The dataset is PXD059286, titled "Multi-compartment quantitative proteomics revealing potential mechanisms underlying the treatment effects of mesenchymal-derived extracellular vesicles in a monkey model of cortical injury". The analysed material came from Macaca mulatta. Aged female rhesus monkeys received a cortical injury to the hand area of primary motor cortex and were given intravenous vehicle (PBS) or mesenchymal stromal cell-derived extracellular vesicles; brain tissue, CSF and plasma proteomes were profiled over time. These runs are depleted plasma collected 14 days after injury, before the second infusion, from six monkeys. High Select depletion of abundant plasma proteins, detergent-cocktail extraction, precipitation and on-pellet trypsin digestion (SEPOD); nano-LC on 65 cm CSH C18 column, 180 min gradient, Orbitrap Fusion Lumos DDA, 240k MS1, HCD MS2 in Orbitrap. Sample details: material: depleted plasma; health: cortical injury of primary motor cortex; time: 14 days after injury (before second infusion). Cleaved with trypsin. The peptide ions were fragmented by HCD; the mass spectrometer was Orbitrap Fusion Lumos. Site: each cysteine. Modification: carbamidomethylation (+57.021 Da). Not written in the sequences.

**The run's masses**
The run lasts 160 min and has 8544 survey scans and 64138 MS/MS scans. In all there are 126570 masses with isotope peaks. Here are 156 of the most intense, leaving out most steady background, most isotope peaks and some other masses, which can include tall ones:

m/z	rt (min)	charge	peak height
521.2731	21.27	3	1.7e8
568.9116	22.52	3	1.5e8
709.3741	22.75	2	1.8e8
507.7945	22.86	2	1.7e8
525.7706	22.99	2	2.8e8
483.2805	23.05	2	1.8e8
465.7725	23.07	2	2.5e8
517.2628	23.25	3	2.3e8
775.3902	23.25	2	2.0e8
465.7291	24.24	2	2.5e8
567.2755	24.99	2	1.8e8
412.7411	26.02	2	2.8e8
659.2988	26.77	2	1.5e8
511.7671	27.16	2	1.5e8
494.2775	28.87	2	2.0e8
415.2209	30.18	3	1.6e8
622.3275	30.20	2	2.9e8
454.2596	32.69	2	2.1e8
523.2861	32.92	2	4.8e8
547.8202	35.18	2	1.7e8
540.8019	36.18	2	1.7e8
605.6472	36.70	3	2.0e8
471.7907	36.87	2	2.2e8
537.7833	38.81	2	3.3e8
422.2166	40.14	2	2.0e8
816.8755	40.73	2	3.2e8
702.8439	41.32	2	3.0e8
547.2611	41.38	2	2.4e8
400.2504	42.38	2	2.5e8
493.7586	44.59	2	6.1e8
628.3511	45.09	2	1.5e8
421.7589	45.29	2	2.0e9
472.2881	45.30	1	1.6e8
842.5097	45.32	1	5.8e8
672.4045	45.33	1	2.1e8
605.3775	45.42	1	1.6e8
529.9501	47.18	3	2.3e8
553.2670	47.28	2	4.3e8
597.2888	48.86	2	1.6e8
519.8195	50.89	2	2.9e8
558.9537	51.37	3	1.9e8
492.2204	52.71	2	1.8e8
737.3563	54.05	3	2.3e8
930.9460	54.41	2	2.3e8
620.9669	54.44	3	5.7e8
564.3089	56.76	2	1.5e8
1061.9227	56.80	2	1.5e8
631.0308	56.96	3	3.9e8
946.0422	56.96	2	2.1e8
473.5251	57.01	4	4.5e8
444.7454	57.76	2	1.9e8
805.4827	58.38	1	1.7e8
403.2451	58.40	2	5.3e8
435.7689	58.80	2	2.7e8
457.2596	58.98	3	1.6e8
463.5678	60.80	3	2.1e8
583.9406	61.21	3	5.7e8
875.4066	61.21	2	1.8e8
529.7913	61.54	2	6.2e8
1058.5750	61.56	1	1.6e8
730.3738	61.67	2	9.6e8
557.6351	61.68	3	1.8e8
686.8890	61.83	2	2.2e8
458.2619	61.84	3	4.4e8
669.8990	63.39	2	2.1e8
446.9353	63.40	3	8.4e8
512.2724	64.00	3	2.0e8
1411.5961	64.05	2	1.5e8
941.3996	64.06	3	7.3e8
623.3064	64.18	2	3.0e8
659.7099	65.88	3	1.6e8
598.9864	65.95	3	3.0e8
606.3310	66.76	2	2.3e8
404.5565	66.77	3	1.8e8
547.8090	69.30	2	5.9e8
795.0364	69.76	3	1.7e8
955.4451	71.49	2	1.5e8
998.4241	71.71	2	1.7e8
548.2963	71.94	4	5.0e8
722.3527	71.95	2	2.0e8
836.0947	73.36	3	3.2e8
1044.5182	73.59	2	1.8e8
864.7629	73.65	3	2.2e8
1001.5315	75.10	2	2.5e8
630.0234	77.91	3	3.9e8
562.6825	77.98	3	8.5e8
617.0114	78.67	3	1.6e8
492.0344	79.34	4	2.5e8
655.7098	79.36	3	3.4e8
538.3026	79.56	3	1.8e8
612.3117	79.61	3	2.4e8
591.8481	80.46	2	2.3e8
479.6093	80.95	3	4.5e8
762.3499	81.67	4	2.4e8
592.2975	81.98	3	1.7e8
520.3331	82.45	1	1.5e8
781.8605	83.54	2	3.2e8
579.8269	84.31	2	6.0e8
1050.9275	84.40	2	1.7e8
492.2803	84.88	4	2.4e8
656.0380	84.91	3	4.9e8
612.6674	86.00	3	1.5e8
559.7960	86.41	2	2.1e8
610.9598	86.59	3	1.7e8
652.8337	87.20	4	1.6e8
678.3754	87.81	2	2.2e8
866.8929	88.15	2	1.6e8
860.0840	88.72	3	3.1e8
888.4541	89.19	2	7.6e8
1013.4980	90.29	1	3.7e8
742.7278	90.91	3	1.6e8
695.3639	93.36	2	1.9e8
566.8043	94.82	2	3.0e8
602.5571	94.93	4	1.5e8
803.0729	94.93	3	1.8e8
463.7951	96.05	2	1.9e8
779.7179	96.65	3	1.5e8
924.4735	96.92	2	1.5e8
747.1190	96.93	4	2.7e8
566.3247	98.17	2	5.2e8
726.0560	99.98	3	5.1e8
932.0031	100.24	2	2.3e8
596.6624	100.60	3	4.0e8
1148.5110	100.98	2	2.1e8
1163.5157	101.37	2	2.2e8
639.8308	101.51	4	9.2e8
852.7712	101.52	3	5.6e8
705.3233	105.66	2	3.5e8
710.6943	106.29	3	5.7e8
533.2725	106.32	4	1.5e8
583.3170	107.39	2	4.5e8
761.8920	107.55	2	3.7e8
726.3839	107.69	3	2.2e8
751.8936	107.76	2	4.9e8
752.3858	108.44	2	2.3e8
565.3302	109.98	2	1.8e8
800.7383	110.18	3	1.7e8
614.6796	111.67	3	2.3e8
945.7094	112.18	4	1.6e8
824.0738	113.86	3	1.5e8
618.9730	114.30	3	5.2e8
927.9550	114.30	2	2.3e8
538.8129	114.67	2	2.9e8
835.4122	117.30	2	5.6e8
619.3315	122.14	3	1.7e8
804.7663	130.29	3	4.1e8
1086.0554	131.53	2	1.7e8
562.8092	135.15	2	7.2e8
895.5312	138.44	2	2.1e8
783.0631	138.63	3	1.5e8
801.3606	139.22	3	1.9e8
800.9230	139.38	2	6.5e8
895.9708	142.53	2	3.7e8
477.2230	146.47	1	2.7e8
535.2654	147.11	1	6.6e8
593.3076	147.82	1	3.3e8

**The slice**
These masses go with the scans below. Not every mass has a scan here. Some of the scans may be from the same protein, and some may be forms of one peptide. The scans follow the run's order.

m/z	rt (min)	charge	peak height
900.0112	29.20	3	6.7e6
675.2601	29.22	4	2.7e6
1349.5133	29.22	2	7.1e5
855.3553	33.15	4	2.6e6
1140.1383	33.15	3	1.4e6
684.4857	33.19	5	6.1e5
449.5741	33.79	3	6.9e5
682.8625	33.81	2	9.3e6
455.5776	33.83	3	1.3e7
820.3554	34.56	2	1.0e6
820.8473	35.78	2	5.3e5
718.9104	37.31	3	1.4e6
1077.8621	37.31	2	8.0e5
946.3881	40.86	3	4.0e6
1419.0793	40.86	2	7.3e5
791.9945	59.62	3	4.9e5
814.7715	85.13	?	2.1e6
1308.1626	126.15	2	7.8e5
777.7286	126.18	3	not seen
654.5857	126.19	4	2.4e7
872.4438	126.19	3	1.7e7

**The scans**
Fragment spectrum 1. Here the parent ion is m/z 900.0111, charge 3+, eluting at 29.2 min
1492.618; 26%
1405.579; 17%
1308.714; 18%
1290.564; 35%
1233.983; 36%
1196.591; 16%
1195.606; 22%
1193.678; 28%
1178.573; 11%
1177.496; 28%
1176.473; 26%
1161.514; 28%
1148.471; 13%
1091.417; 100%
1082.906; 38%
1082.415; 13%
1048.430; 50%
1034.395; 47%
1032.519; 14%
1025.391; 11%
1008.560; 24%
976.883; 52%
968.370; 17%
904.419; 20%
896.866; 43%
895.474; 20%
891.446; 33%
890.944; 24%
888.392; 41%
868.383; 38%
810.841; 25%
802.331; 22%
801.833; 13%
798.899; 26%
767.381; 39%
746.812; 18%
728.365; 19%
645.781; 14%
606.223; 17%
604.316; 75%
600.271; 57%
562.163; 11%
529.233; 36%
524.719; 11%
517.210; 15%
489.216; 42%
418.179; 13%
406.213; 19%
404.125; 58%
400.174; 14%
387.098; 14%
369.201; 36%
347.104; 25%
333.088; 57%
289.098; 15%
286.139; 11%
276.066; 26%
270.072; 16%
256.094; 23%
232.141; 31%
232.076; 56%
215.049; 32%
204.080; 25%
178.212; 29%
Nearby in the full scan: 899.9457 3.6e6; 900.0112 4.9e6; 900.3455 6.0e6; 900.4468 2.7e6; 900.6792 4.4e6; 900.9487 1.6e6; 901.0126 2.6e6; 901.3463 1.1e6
Annotation:
232.141 y2+
369.201 y3+
529.233 y4+
600.271 y5+
728.365 y6+
888.392 y7+
1048.430 y8+
524.719 y8++
1161.514 y9+
1290.564 y10+
645.781 y10++
1405.579 y11+
1492.618 y12+
746.812 y12++
810.841 y13++
896.866 y15++
976.883 y16++
1034.395 y17++
1091.417 y18++
1176.473 y20++
1233.983 y21++
232.076 b2+
347.104 b3+
404.125 b4+
517.210 b5+
801.833 y13-H2O++
802.331 y13-NH3++
968.370 y16-NH3++
1025.391 y17-H2O++
1082.415 y18-H2O++
1082.906 y18-NH3++
204.080 a2+
489.216 a5+
276.066 internal CD
286.139 internal DGI
333.088 internal CDG
Best match: ACDGINDCGDQSDELCCKACHGR - near certain
Further peaks fit a co-eluting peptide: TTCQDGKLKYPTCVK, 2+, precursor 899.95. Ions: y3+ 406.213, y5+ 604.316, b5+ 606.223, y6+ 767.381, y7+ 895.474, b8+ 904.419, y8+ 1008.560, b9+ 1032.519, y10+ 1193.678

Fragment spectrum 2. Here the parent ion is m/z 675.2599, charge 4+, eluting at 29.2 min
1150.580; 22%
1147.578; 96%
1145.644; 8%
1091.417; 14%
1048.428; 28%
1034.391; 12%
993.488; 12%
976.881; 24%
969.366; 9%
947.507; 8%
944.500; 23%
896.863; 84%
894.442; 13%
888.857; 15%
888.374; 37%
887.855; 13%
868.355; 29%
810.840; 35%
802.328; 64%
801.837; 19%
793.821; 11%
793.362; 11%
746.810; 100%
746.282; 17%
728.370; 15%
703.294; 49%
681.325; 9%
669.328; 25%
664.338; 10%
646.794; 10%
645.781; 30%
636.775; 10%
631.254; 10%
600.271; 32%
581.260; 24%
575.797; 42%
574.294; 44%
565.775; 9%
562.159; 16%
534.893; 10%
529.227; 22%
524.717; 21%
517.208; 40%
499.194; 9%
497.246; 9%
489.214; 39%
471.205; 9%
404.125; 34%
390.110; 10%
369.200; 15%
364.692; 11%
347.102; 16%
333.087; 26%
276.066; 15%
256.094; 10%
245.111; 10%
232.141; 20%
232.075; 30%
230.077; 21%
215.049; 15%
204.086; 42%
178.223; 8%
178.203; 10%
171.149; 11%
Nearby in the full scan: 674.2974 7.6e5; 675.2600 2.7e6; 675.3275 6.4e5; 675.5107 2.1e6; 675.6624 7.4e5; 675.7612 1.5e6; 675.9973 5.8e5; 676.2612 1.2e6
The same neutral mass as scan 1, at another charge and at about the same time. The peaks in common include that scan's y8++, y10++, y12++, y13++, y15++, y16++, y17++ and y18++.
Annotation:
232.141 y2+
369.200 y3+
529.227 y4+
600.271 y5+
728.370 y6+
1048.428 y8+
524.717 y8++
581.260 y9++
645.781 y10++
703.294 y11++
746.810 y12++
810.840 y13++
868.355 y14++
896.863 y15++
976.881 y16++
1034.391 y17++
1091.417 y18++
232.075 b2+
347.102 b3+
404.125 b4+
517.208 b5+
631.254 b6+
746.282 b7+
636.775 y10-H2O++
801.837 y13-H2O++
802.328 y13-NH3++
887.855 y15-H2O++
499.194 b5-H2O+
489.214 a5+
230.077 internal ND
276.066 internal CD
333.087 internal CDG
390.110 internal NDC
Best match: ACDGINDCGDQSDELCCKACHGR - near certain

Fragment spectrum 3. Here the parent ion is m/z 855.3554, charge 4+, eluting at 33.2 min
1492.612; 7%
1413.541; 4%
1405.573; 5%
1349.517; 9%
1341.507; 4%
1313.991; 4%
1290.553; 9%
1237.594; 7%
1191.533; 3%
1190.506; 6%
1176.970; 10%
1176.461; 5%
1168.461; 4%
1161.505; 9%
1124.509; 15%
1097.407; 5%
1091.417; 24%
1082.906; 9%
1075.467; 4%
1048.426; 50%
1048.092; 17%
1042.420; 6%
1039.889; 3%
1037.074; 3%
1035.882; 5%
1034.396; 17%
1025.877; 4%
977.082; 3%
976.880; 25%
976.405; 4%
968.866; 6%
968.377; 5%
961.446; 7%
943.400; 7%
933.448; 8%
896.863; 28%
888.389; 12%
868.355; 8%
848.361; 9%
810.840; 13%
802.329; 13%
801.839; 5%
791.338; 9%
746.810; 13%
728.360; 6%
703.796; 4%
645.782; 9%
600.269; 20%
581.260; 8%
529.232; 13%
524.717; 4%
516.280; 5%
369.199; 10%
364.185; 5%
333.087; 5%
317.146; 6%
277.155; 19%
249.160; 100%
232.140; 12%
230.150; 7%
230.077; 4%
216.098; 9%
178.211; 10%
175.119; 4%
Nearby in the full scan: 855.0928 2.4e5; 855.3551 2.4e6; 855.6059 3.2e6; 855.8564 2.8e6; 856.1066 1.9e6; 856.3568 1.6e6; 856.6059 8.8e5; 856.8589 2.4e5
Compared with scan 1, this peptide measures about 720.38 Da heavier. The peaks in common include that scan's y12+, y12++, y13++, y15++, y16++, y17++, y18++ and y20++. Shifted by that mass: that scan's b4+ to 1124.509 (b10+ here), b5+ to 1237.594 (b11+ here).
Annotation:
175.119 y1+
232.140 y2+
369.199 y3+
529.232 y4+
600.269 y5+
728.360 y6+
888.389 y7+
1048.426 y8+
524.717 y8++
1161.505 y9+
581.260 y9++
1290.553 y10+
645.782 y10++
1405.573 y11+
1492.612 y12+
746.810 y12++
810.840 y13++
868.355 y14++
896.863 y15++
976.880 y16++
1034.396 y17++
1091.417 y18++
1176.461 y20++
1313.991 y22++
1349.517 y23++
976.405 y25+++
1048.092 y27+++
277.155 b2+
364.185 b3+
1124.509 b10+
1237.594 b11+
801.839 y13-H2O++
802.329 y13-NH3++
968.377 y16-NH3++
1025.877 y17-NH3++
1082.906 y18-NH3++
249.160 a2+
216.098 internal SQ
230.077 internal ND
230.150 internal TK
317.146 internal SQT
333.087 internal CDG
1176.970 y20++ isotope
Best match: YISQTKACDGINDCGDQSDELCCKACHGR - near certain

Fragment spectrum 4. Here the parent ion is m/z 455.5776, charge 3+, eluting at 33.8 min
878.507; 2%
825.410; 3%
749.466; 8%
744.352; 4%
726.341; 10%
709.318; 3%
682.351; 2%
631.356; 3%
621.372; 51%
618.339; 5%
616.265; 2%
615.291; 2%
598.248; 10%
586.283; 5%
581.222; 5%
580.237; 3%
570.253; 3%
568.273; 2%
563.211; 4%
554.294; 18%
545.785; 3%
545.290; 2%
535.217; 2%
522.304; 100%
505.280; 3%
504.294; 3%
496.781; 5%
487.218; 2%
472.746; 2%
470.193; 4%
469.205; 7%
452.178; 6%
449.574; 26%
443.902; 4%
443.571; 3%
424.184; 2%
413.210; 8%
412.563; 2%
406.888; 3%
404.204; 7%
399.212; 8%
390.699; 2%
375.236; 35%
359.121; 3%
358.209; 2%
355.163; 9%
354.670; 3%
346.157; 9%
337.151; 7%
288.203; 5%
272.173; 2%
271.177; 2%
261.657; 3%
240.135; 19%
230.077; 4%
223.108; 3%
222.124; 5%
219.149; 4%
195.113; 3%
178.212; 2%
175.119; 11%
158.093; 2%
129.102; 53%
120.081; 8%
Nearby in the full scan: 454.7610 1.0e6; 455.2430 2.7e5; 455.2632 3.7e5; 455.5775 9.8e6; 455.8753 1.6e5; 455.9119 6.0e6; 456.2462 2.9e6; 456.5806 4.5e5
Annotation:
175.119 y1+
288.203 y2+
375.236 y3+
522.304 y4+
261.657 y4++
621.372 y5+
749.466 y6+
878.507 y7+
496.781 y8++
554.294 y9++
618.339 y10++
412.563 y10+++
487.218 b4+
744.352 b6+
158.093 y1-NH3+
271.177 y2-NH3+
358.209 y3-NH3+
504.294 y4-H2O+
505.280 y4-NH3+
545.290 y9-H2O++
545.785 y9-NH3++
240.135 b2-H2O+
355.163 b3-H2O+
469.205 b4-H2O+
470.193 b4-NH3+
598.248 b5-H2O+
726.341 b6-H2O+
825.410 b7-H2O+
413.210 b7-H2O++
449.574 parent-H2O+++
230.077 internal DN
359.121 internal DNE
120.081 Imm-F
Best match: EKDNEKVFSLR - near certain

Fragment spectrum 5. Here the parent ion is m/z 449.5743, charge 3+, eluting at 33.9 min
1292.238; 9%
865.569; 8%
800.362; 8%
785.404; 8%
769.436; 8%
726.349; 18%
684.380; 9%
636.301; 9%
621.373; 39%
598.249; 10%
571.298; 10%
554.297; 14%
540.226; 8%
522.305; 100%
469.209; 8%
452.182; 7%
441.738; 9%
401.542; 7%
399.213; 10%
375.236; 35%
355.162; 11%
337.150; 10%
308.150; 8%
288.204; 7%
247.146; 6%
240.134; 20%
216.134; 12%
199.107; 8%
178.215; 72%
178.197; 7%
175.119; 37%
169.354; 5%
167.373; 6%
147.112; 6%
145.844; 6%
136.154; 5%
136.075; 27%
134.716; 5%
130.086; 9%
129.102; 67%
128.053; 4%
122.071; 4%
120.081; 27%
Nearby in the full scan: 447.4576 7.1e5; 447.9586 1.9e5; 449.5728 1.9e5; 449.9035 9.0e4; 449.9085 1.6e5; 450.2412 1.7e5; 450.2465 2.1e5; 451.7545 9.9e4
Relative to scan 4, the neutral mass is about 18.01 Da lighter. Recurring here: that scan's y1+, y2+, y3+, y4+, y5+ and y9++. Shifted by that mass: scan 4's b4+ to 469.209, b6+ to 726.349.
Annotation:
175.119 y1+
288.204 y2+
375.236 y3+
522.305 y4+
621.373 y5+
554.297 y9++
240.134 b2+
355.162 b3+
469.209 b4+
598.249 b5+
726.349 b6+
337.150 b3-H2O+
452.182 b4-NH3+
247.146 internal VF
120.081 Imm-F
Best match: (-18.01)-EKDNEKVFSLR - likely

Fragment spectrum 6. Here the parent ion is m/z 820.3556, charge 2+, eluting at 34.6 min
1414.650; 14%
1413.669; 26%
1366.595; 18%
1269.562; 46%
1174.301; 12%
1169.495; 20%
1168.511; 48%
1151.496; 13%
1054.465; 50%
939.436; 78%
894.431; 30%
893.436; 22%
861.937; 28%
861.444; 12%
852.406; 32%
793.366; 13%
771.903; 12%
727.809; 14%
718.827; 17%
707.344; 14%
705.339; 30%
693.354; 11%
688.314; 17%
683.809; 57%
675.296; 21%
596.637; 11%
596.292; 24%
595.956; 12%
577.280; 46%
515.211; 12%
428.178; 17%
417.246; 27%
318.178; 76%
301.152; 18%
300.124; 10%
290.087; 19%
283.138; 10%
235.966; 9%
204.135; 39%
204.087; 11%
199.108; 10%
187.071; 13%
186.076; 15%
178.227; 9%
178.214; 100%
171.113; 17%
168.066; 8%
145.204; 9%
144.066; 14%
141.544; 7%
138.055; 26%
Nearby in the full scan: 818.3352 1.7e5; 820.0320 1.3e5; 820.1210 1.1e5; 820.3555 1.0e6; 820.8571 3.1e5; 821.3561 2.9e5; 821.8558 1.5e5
Annotation:
204.135 y2+
318.178 y3+
417.246 y4+
577.280 y5+
705.339 y6+
852.406 y7+
939.436 y8+
1054.465 y9+
1168.511 y10+
1269.562 y11+
1366.595 y12+
683.809 y12++
187.071 b2+
301.152 y3-NH3+
688.314 y6-NH3+
675.296 y12-NH3++
171.113 internal PT-CO
199.108 internal PT
428.178 internal PTND
515.211 internal PTNDS
Best match: ADSPTNDSFQCVNGK - near certain

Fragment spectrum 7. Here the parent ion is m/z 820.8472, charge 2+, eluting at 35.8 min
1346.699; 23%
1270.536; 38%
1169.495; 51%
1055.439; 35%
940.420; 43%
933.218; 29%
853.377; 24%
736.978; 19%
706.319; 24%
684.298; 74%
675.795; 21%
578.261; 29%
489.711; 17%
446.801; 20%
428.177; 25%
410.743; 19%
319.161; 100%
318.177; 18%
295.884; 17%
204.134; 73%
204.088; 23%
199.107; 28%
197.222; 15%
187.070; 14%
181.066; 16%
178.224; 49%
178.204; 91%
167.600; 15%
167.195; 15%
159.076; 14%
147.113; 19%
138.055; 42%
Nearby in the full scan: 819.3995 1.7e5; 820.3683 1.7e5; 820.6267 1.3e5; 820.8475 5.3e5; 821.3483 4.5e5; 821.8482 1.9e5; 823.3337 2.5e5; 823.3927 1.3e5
Compared with scan 6, this peptide measures about 0.98 Da heavier. Shared peaks include scan 6's b2+ and y2+. Moved by the same mass: that scan's y3+ to 319.161, y5+ to 578.261, y6+ to 706.319, y8+ to 940.420, y9+ to 1055.439.
Annotation:
147.113 y1+
204.134 y2+
319.161 y3+
578.261 y5+
706.319 y6+
940.420 y8+
1055.439 y9+
1169.495 y10+
1270.536 y11+
684.298 y12++
187.070 b2+
159.076 a2+
199.107 internal PT
428.177 internal PTND
Best match: ADSPTNDSFQCVN(+0.98)GK - near certain

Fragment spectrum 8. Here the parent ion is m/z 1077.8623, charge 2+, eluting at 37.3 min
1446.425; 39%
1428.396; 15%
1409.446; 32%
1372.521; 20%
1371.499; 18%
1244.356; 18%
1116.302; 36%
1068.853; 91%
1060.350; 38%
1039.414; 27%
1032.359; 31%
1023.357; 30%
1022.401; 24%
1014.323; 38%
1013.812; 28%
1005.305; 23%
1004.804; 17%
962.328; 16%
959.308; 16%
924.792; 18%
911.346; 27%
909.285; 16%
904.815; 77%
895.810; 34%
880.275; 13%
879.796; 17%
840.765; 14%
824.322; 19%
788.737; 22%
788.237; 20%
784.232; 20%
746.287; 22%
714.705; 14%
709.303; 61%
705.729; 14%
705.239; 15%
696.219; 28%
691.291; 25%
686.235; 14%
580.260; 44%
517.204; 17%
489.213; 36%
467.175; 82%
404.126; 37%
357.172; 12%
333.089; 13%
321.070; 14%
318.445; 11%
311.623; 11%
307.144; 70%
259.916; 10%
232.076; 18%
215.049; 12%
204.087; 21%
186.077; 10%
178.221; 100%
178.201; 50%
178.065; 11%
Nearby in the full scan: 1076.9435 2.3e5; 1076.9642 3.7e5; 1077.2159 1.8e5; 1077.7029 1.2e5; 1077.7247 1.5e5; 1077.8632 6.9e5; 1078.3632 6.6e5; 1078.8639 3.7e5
Compared with scan 2, the neutral mass is about 543.30 Da lighter. Shared peaks include that scan's b2+, b4+, b5+ and b7+.
Annotation:
307.144 y2+
467.175 y3+
580.260 y4+
709.303 y5+
824.322 y6+
1039.414 y8+
1409.446 y11+
904.815 y15++
962.328 y16++
232.076 b2+
404.126 b4+
517.204 b5+
746.287 b7+
1116.302 b10+
1244.356 b11+
1446.425 b13+
691.291 y5-H2O+
1022.401 y8-NH3+
696.219 y11-H2O++
895.810 y15-H2O++
1428.396 b13-H2O+
489.213 a5+
1068.853 parent-H2O++
321.070 internal CC
333.089 internal CDG
Best match: ACDGINDCGDQSDELCCK with a calcium ion in place of two protons (+37.947 Da); the site is not settled - very likely

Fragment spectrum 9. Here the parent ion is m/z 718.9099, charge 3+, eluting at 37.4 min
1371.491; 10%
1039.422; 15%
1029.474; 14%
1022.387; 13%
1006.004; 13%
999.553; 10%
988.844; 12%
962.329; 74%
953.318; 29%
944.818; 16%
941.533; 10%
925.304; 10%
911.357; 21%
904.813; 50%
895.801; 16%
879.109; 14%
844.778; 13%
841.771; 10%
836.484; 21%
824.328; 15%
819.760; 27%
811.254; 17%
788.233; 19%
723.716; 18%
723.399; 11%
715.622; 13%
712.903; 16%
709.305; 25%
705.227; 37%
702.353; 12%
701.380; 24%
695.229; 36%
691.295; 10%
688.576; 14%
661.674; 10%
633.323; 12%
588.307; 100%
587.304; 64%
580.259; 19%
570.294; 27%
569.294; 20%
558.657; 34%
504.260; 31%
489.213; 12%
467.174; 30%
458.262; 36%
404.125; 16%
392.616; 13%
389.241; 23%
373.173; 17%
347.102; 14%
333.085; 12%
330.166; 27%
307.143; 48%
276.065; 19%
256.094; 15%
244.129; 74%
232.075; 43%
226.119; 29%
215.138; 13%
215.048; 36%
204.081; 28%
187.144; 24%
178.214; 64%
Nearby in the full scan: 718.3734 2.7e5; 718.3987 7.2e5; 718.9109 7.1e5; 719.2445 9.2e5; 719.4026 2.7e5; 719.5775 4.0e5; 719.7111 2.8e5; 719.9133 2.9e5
Same neutral mass as scan 8, in a different charge state and at about the same time. A modification may sit on another residue here, which would move the fragments between the two sites. The peaks in common include scan 8's y2+, y3+, y4+, y5+, y6+, y8+, y15++ and y16++.
Annotation:
307.143 y2+
467.174 y3+
580.259 y4+
709.305 y5+
824.328 y6+
911.357 y7+
1039.422 y8+
1371.491 y11+
819.760 y13++
904.813 y15++
962.329 y16++
695.229 y17+++
232.075 b2+
347.102 b3+
404.125 b4+
691.295 y5-H2O+
1022.387 y8-NH3+
811.254 y13-NH3++
895.801 y15-H2O++
953.318 y16-H2O++
204.081 a2+
712.903 parent-H2O+++
333.085 internal CDG
Best match: ACDGINDCGDQSDELCCK with a calcium ion in place of two protons (+37.947 Da); the site is not settled - very likely

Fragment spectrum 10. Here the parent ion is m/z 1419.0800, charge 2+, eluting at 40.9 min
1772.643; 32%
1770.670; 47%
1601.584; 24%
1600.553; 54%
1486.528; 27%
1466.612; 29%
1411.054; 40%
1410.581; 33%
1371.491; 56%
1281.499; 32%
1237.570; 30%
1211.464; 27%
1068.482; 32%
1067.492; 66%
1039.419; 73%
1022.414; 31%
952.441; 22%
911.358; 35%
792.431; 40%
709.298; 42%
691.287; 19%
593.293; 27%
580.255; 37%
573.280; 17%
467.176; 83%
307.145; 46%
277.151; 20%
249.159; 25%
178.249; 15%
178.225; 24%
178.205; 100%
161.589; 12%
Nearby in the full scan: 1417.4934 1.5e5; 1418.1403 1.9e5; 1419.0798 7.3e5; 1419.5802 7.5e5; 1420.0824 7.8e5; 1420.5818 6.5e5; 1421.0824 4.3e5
Compared with scan 3, the neutral mass is about 581.25 Da lighter. Recurring here: scan 3's b2+ and b11+. Shifted by that mass: scan 3's y7+ to 307.145 (y2+ here), y8+ to 467.176 (y3+ here), y9+ to 580.255 (y4+ here), y10+ to 709.298 (y5+ here), y12+ to 911.358 (y7+ here).
Annotation:
307.145 y2+
467.176 y3+
580.255 y4+
709.298 y5+
911.358 y7+
1039.419 y8+
1211.464 y10+
1371.491 y11+
1486.528 y12+
1600.553 y13+
1770.670 y15+
277.151 b2+
593.293 b5+
792.431 b7+
952.441 b8+
1067.492 b9+
1237.570 b11+
691.287 y5-H2O+
249.159 a2+
1410.581 parent-NH3++
Best match: YISQTKACDGINDCGDQSDELCCK - near certain

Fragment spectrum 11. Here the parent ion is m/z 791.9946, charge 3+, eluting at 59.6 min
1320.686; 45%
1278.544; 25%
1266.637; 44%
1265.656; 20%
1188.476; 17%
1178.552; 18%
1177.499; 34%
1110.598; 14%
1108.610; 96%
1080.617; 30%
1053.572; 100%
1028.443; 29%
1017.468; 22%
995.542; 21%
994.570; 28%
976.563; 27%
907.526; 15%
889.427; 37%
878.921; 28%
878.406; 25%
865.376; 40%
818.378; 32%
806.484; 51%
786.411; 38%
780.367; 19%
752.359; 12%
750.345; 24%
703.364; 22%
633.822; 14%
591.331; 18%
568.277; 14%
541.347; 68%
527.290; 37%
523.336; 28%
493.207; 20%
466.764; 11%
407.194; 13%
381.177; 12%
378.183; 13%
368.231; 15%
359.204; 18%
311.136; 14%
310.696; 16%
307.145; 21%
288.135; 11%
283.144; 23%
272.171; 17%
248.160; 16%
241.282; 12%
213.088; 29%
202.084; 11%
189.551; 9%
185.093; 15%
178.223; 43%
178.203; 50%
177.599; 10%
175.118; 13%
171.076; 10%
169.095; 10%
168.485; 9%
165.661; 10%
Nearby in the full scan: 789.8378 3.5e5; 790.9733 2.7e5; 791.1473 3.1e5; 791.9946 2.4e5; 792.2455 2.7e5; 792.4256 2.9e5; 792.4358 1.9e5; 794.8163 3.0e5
Annotation:
307.145 y2+
378.183 y3+
493.207 y4+
750.345 y7+
865.376 y8+
1028.443 y9+
311.136 b2+
568.277 b4+
1188.476 b9+
283.144 a2+
Best match: FYEKEMECAGTYDGSIDACK - very likely

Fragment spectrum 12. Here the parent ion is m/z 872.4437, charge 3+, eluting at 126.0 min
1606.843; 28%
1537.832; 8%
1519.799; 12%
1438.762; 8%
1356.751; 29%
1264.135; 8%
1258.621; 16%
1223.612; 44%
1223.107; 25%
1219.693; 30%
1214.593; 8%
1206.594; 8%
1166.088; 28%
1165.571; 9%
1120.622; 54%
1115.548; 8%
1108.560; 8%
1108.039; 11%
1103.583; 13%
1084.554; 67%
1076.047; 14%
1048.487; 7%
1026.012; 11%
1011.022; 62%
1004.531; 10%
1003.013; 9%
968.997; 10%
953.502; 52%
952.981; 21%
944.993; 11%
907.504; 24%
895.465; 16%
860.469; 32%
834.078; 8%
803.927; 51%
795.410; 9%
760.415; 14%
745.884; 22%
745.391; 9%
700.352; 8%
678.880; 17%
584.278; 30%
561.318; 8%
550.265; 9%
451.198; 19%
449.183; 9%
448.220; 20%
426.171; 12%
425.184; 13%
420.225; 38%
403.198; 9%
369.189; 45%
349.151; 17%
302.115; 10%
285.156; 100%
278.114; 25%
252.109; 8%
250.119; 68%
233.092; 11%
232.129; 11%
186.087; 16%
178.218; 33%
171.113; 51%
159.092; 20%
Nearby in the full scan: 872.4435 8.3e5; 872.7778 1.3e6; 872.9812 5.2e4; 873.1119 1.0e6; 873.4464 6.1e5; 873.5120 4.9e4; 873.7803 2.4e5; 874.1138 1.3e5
Annotation:
232.129 y2+
369.189 y3+
584.278 y5+
907.504 y8+
1120.622 y10+
1219.693 y11+
1356.751 y12+
678.880 y12++
760.415 y13++
1606.843 y14+
803.927 y14++
860.469 y15++
953.502 y16++
1011.022 y17++
1084.554 y18++
1166.088 y19++
1223.107 y20++
1258.621 y21++
171.113 b2+
285.156 b3+
448.220 b4+
795.410 y14-NH3++
944.993 y16-NH3++
1076.047 y18-NH3++
1214.593 y20-NH3++
1115.548 b19-NH3++
420.225 a4+
186.087 internal AN
250.119 internal NY-CO
252.109 internal HN
278.114 internal NY
302.115 internal DW
349.151 internal ANY
425.184 internal NYF
449.183 internal FDW
550.265 internal WISY
159.092 Imm-W
1223.612 y20++ isotope
Best match: VANYFDWISYHVGRPLISQHNV - near certain

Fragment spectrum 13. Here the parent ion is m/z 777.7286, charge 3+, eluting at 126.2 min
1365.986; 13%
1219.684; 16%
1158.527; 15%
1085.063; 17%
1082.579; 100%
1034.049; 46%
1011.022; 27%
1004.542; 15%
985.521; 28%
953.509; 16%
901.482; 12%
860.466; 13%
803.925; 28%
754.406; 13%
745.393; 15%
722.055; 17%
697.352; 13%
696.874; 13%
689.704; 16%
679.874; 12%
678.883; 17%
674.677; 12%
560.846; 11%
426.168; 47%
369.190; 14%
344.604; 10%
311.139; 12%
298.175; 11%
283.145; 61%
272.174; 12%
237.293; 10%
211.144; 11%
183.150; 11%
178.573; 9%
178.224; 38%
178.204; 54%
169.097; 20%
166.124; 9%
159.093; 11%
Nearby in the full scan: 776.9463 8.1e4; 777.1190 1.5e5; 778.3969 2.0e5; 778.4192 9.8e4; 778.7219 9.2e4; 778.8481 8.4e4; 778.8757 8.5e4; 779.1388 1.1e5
Against scan 12, this peptide measures about 284.15 Da lighter. The peaks in common include scan 12's y3+, y11+, y12++, y14++, y15++, y16++ and y17++.
Annotation:
369.190 y3+
697.352 y6+
1219.684 y11+
678.883 y12++
803.925 y14++
860.466 y15++
953.509 y16++
1011.022 y17++
311.139 b2+
426.168 b3+
283.145 a2+
159.093 Imm-W
Best match: YFDWISYHVGRPLISQHNV - very likely

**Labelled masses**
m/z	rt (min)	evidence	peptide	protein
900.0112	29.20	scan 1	ACDGINDCGDQSDELCCKACHGR	Complement factor I (G7MTM3)
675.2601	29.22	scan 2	ACDGINDCGDQSDELCCKACHGR	Complement factor I (G7MTM3)
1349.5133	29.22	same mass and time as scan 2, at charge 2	ACDGINDCGDQSDELCCKACHGR	Complement factor I (G7MTM3)
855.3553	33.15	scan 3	YISQTKACDGINDCGDQSDELCCKACHGR	Complement factor I (G7MTM3)
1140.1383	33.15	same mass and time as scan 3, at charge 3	YISQTKACDGINDCGDQSDELCCKACHGR	Complement factor I (G7MTM3)
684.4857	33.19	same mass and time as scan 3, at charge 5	YISQTKACDGINDCGDQSDELCCKACHGR	Complement factor I (G7MTM3)
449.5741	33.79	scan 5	(-18.01)-EKDNEKVFSLR (uncertain)	Complement factor I (G7MTM3), if the peptide is right
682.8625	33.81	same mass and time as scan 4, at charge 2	EKDNEKVFSLR	Complement factor I (G7MTM3)
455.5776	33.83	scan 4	EKDNEKVFSLR	Complement factor I (G7MTM3)
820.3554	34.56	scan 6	ADSPTNDSFQCVNGK	Complement factor I (G7MTM3)
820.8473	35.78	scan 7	ADSPTNDSFQCVN(+0.98)GK	Complement factor I (G7MTM3)
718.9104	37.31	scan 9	ACDGINDCGDQSDELCCK plus a calcium ion in place of two protons (+37.947 Da), site not determined	Complement factor I (G7MTM3)
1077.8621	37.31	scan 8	ACDGINDCGDQSDELCCK with a calcium ion in place of two protons (+37.947 Da) (unlocalised)	Complement factor I (G7MTM3)
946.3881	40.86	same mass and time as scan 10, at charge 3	YISQTKACDGINDCGDQSDELCCK	Complement factor I (G7MTM3)
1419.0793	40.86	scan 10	YISQTKACDGINDCGDQSDELCCK	Complement factor I (G7MTM3)
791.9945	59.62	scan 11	FYEKEMECAGTYDGSIDACK	Complement factor I (G7MTM3)
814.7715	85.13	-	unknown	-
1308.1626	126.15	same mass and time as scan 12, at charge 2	VANYFDWISYHVGRPLISQHNV	Complement factor I (G7MTM3)
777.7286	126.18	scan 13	YFDWISYHVGRPLISQHNV	Complement factor I (G7MTM3)
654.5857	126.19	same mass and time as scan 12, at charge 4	VANYFDWISYHVGRPLISQHNV	Complement factor I (G7MTM3)
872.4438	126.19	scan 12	VANYFDWISYHVGRPLISQHNV	Complement factor I (G7MTM3)

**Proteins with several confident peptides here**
- Scans 1, 2, 3, 4, 6, 7, 8, 9, 10, 11, 12 and 13: 9 peptides of Complement factor I (EGK_16010, G7MTM3). These scans cover residues 219-262, 483-493, 511-530 and 570-591 of its 591 residues. Scan 5 may belong here too.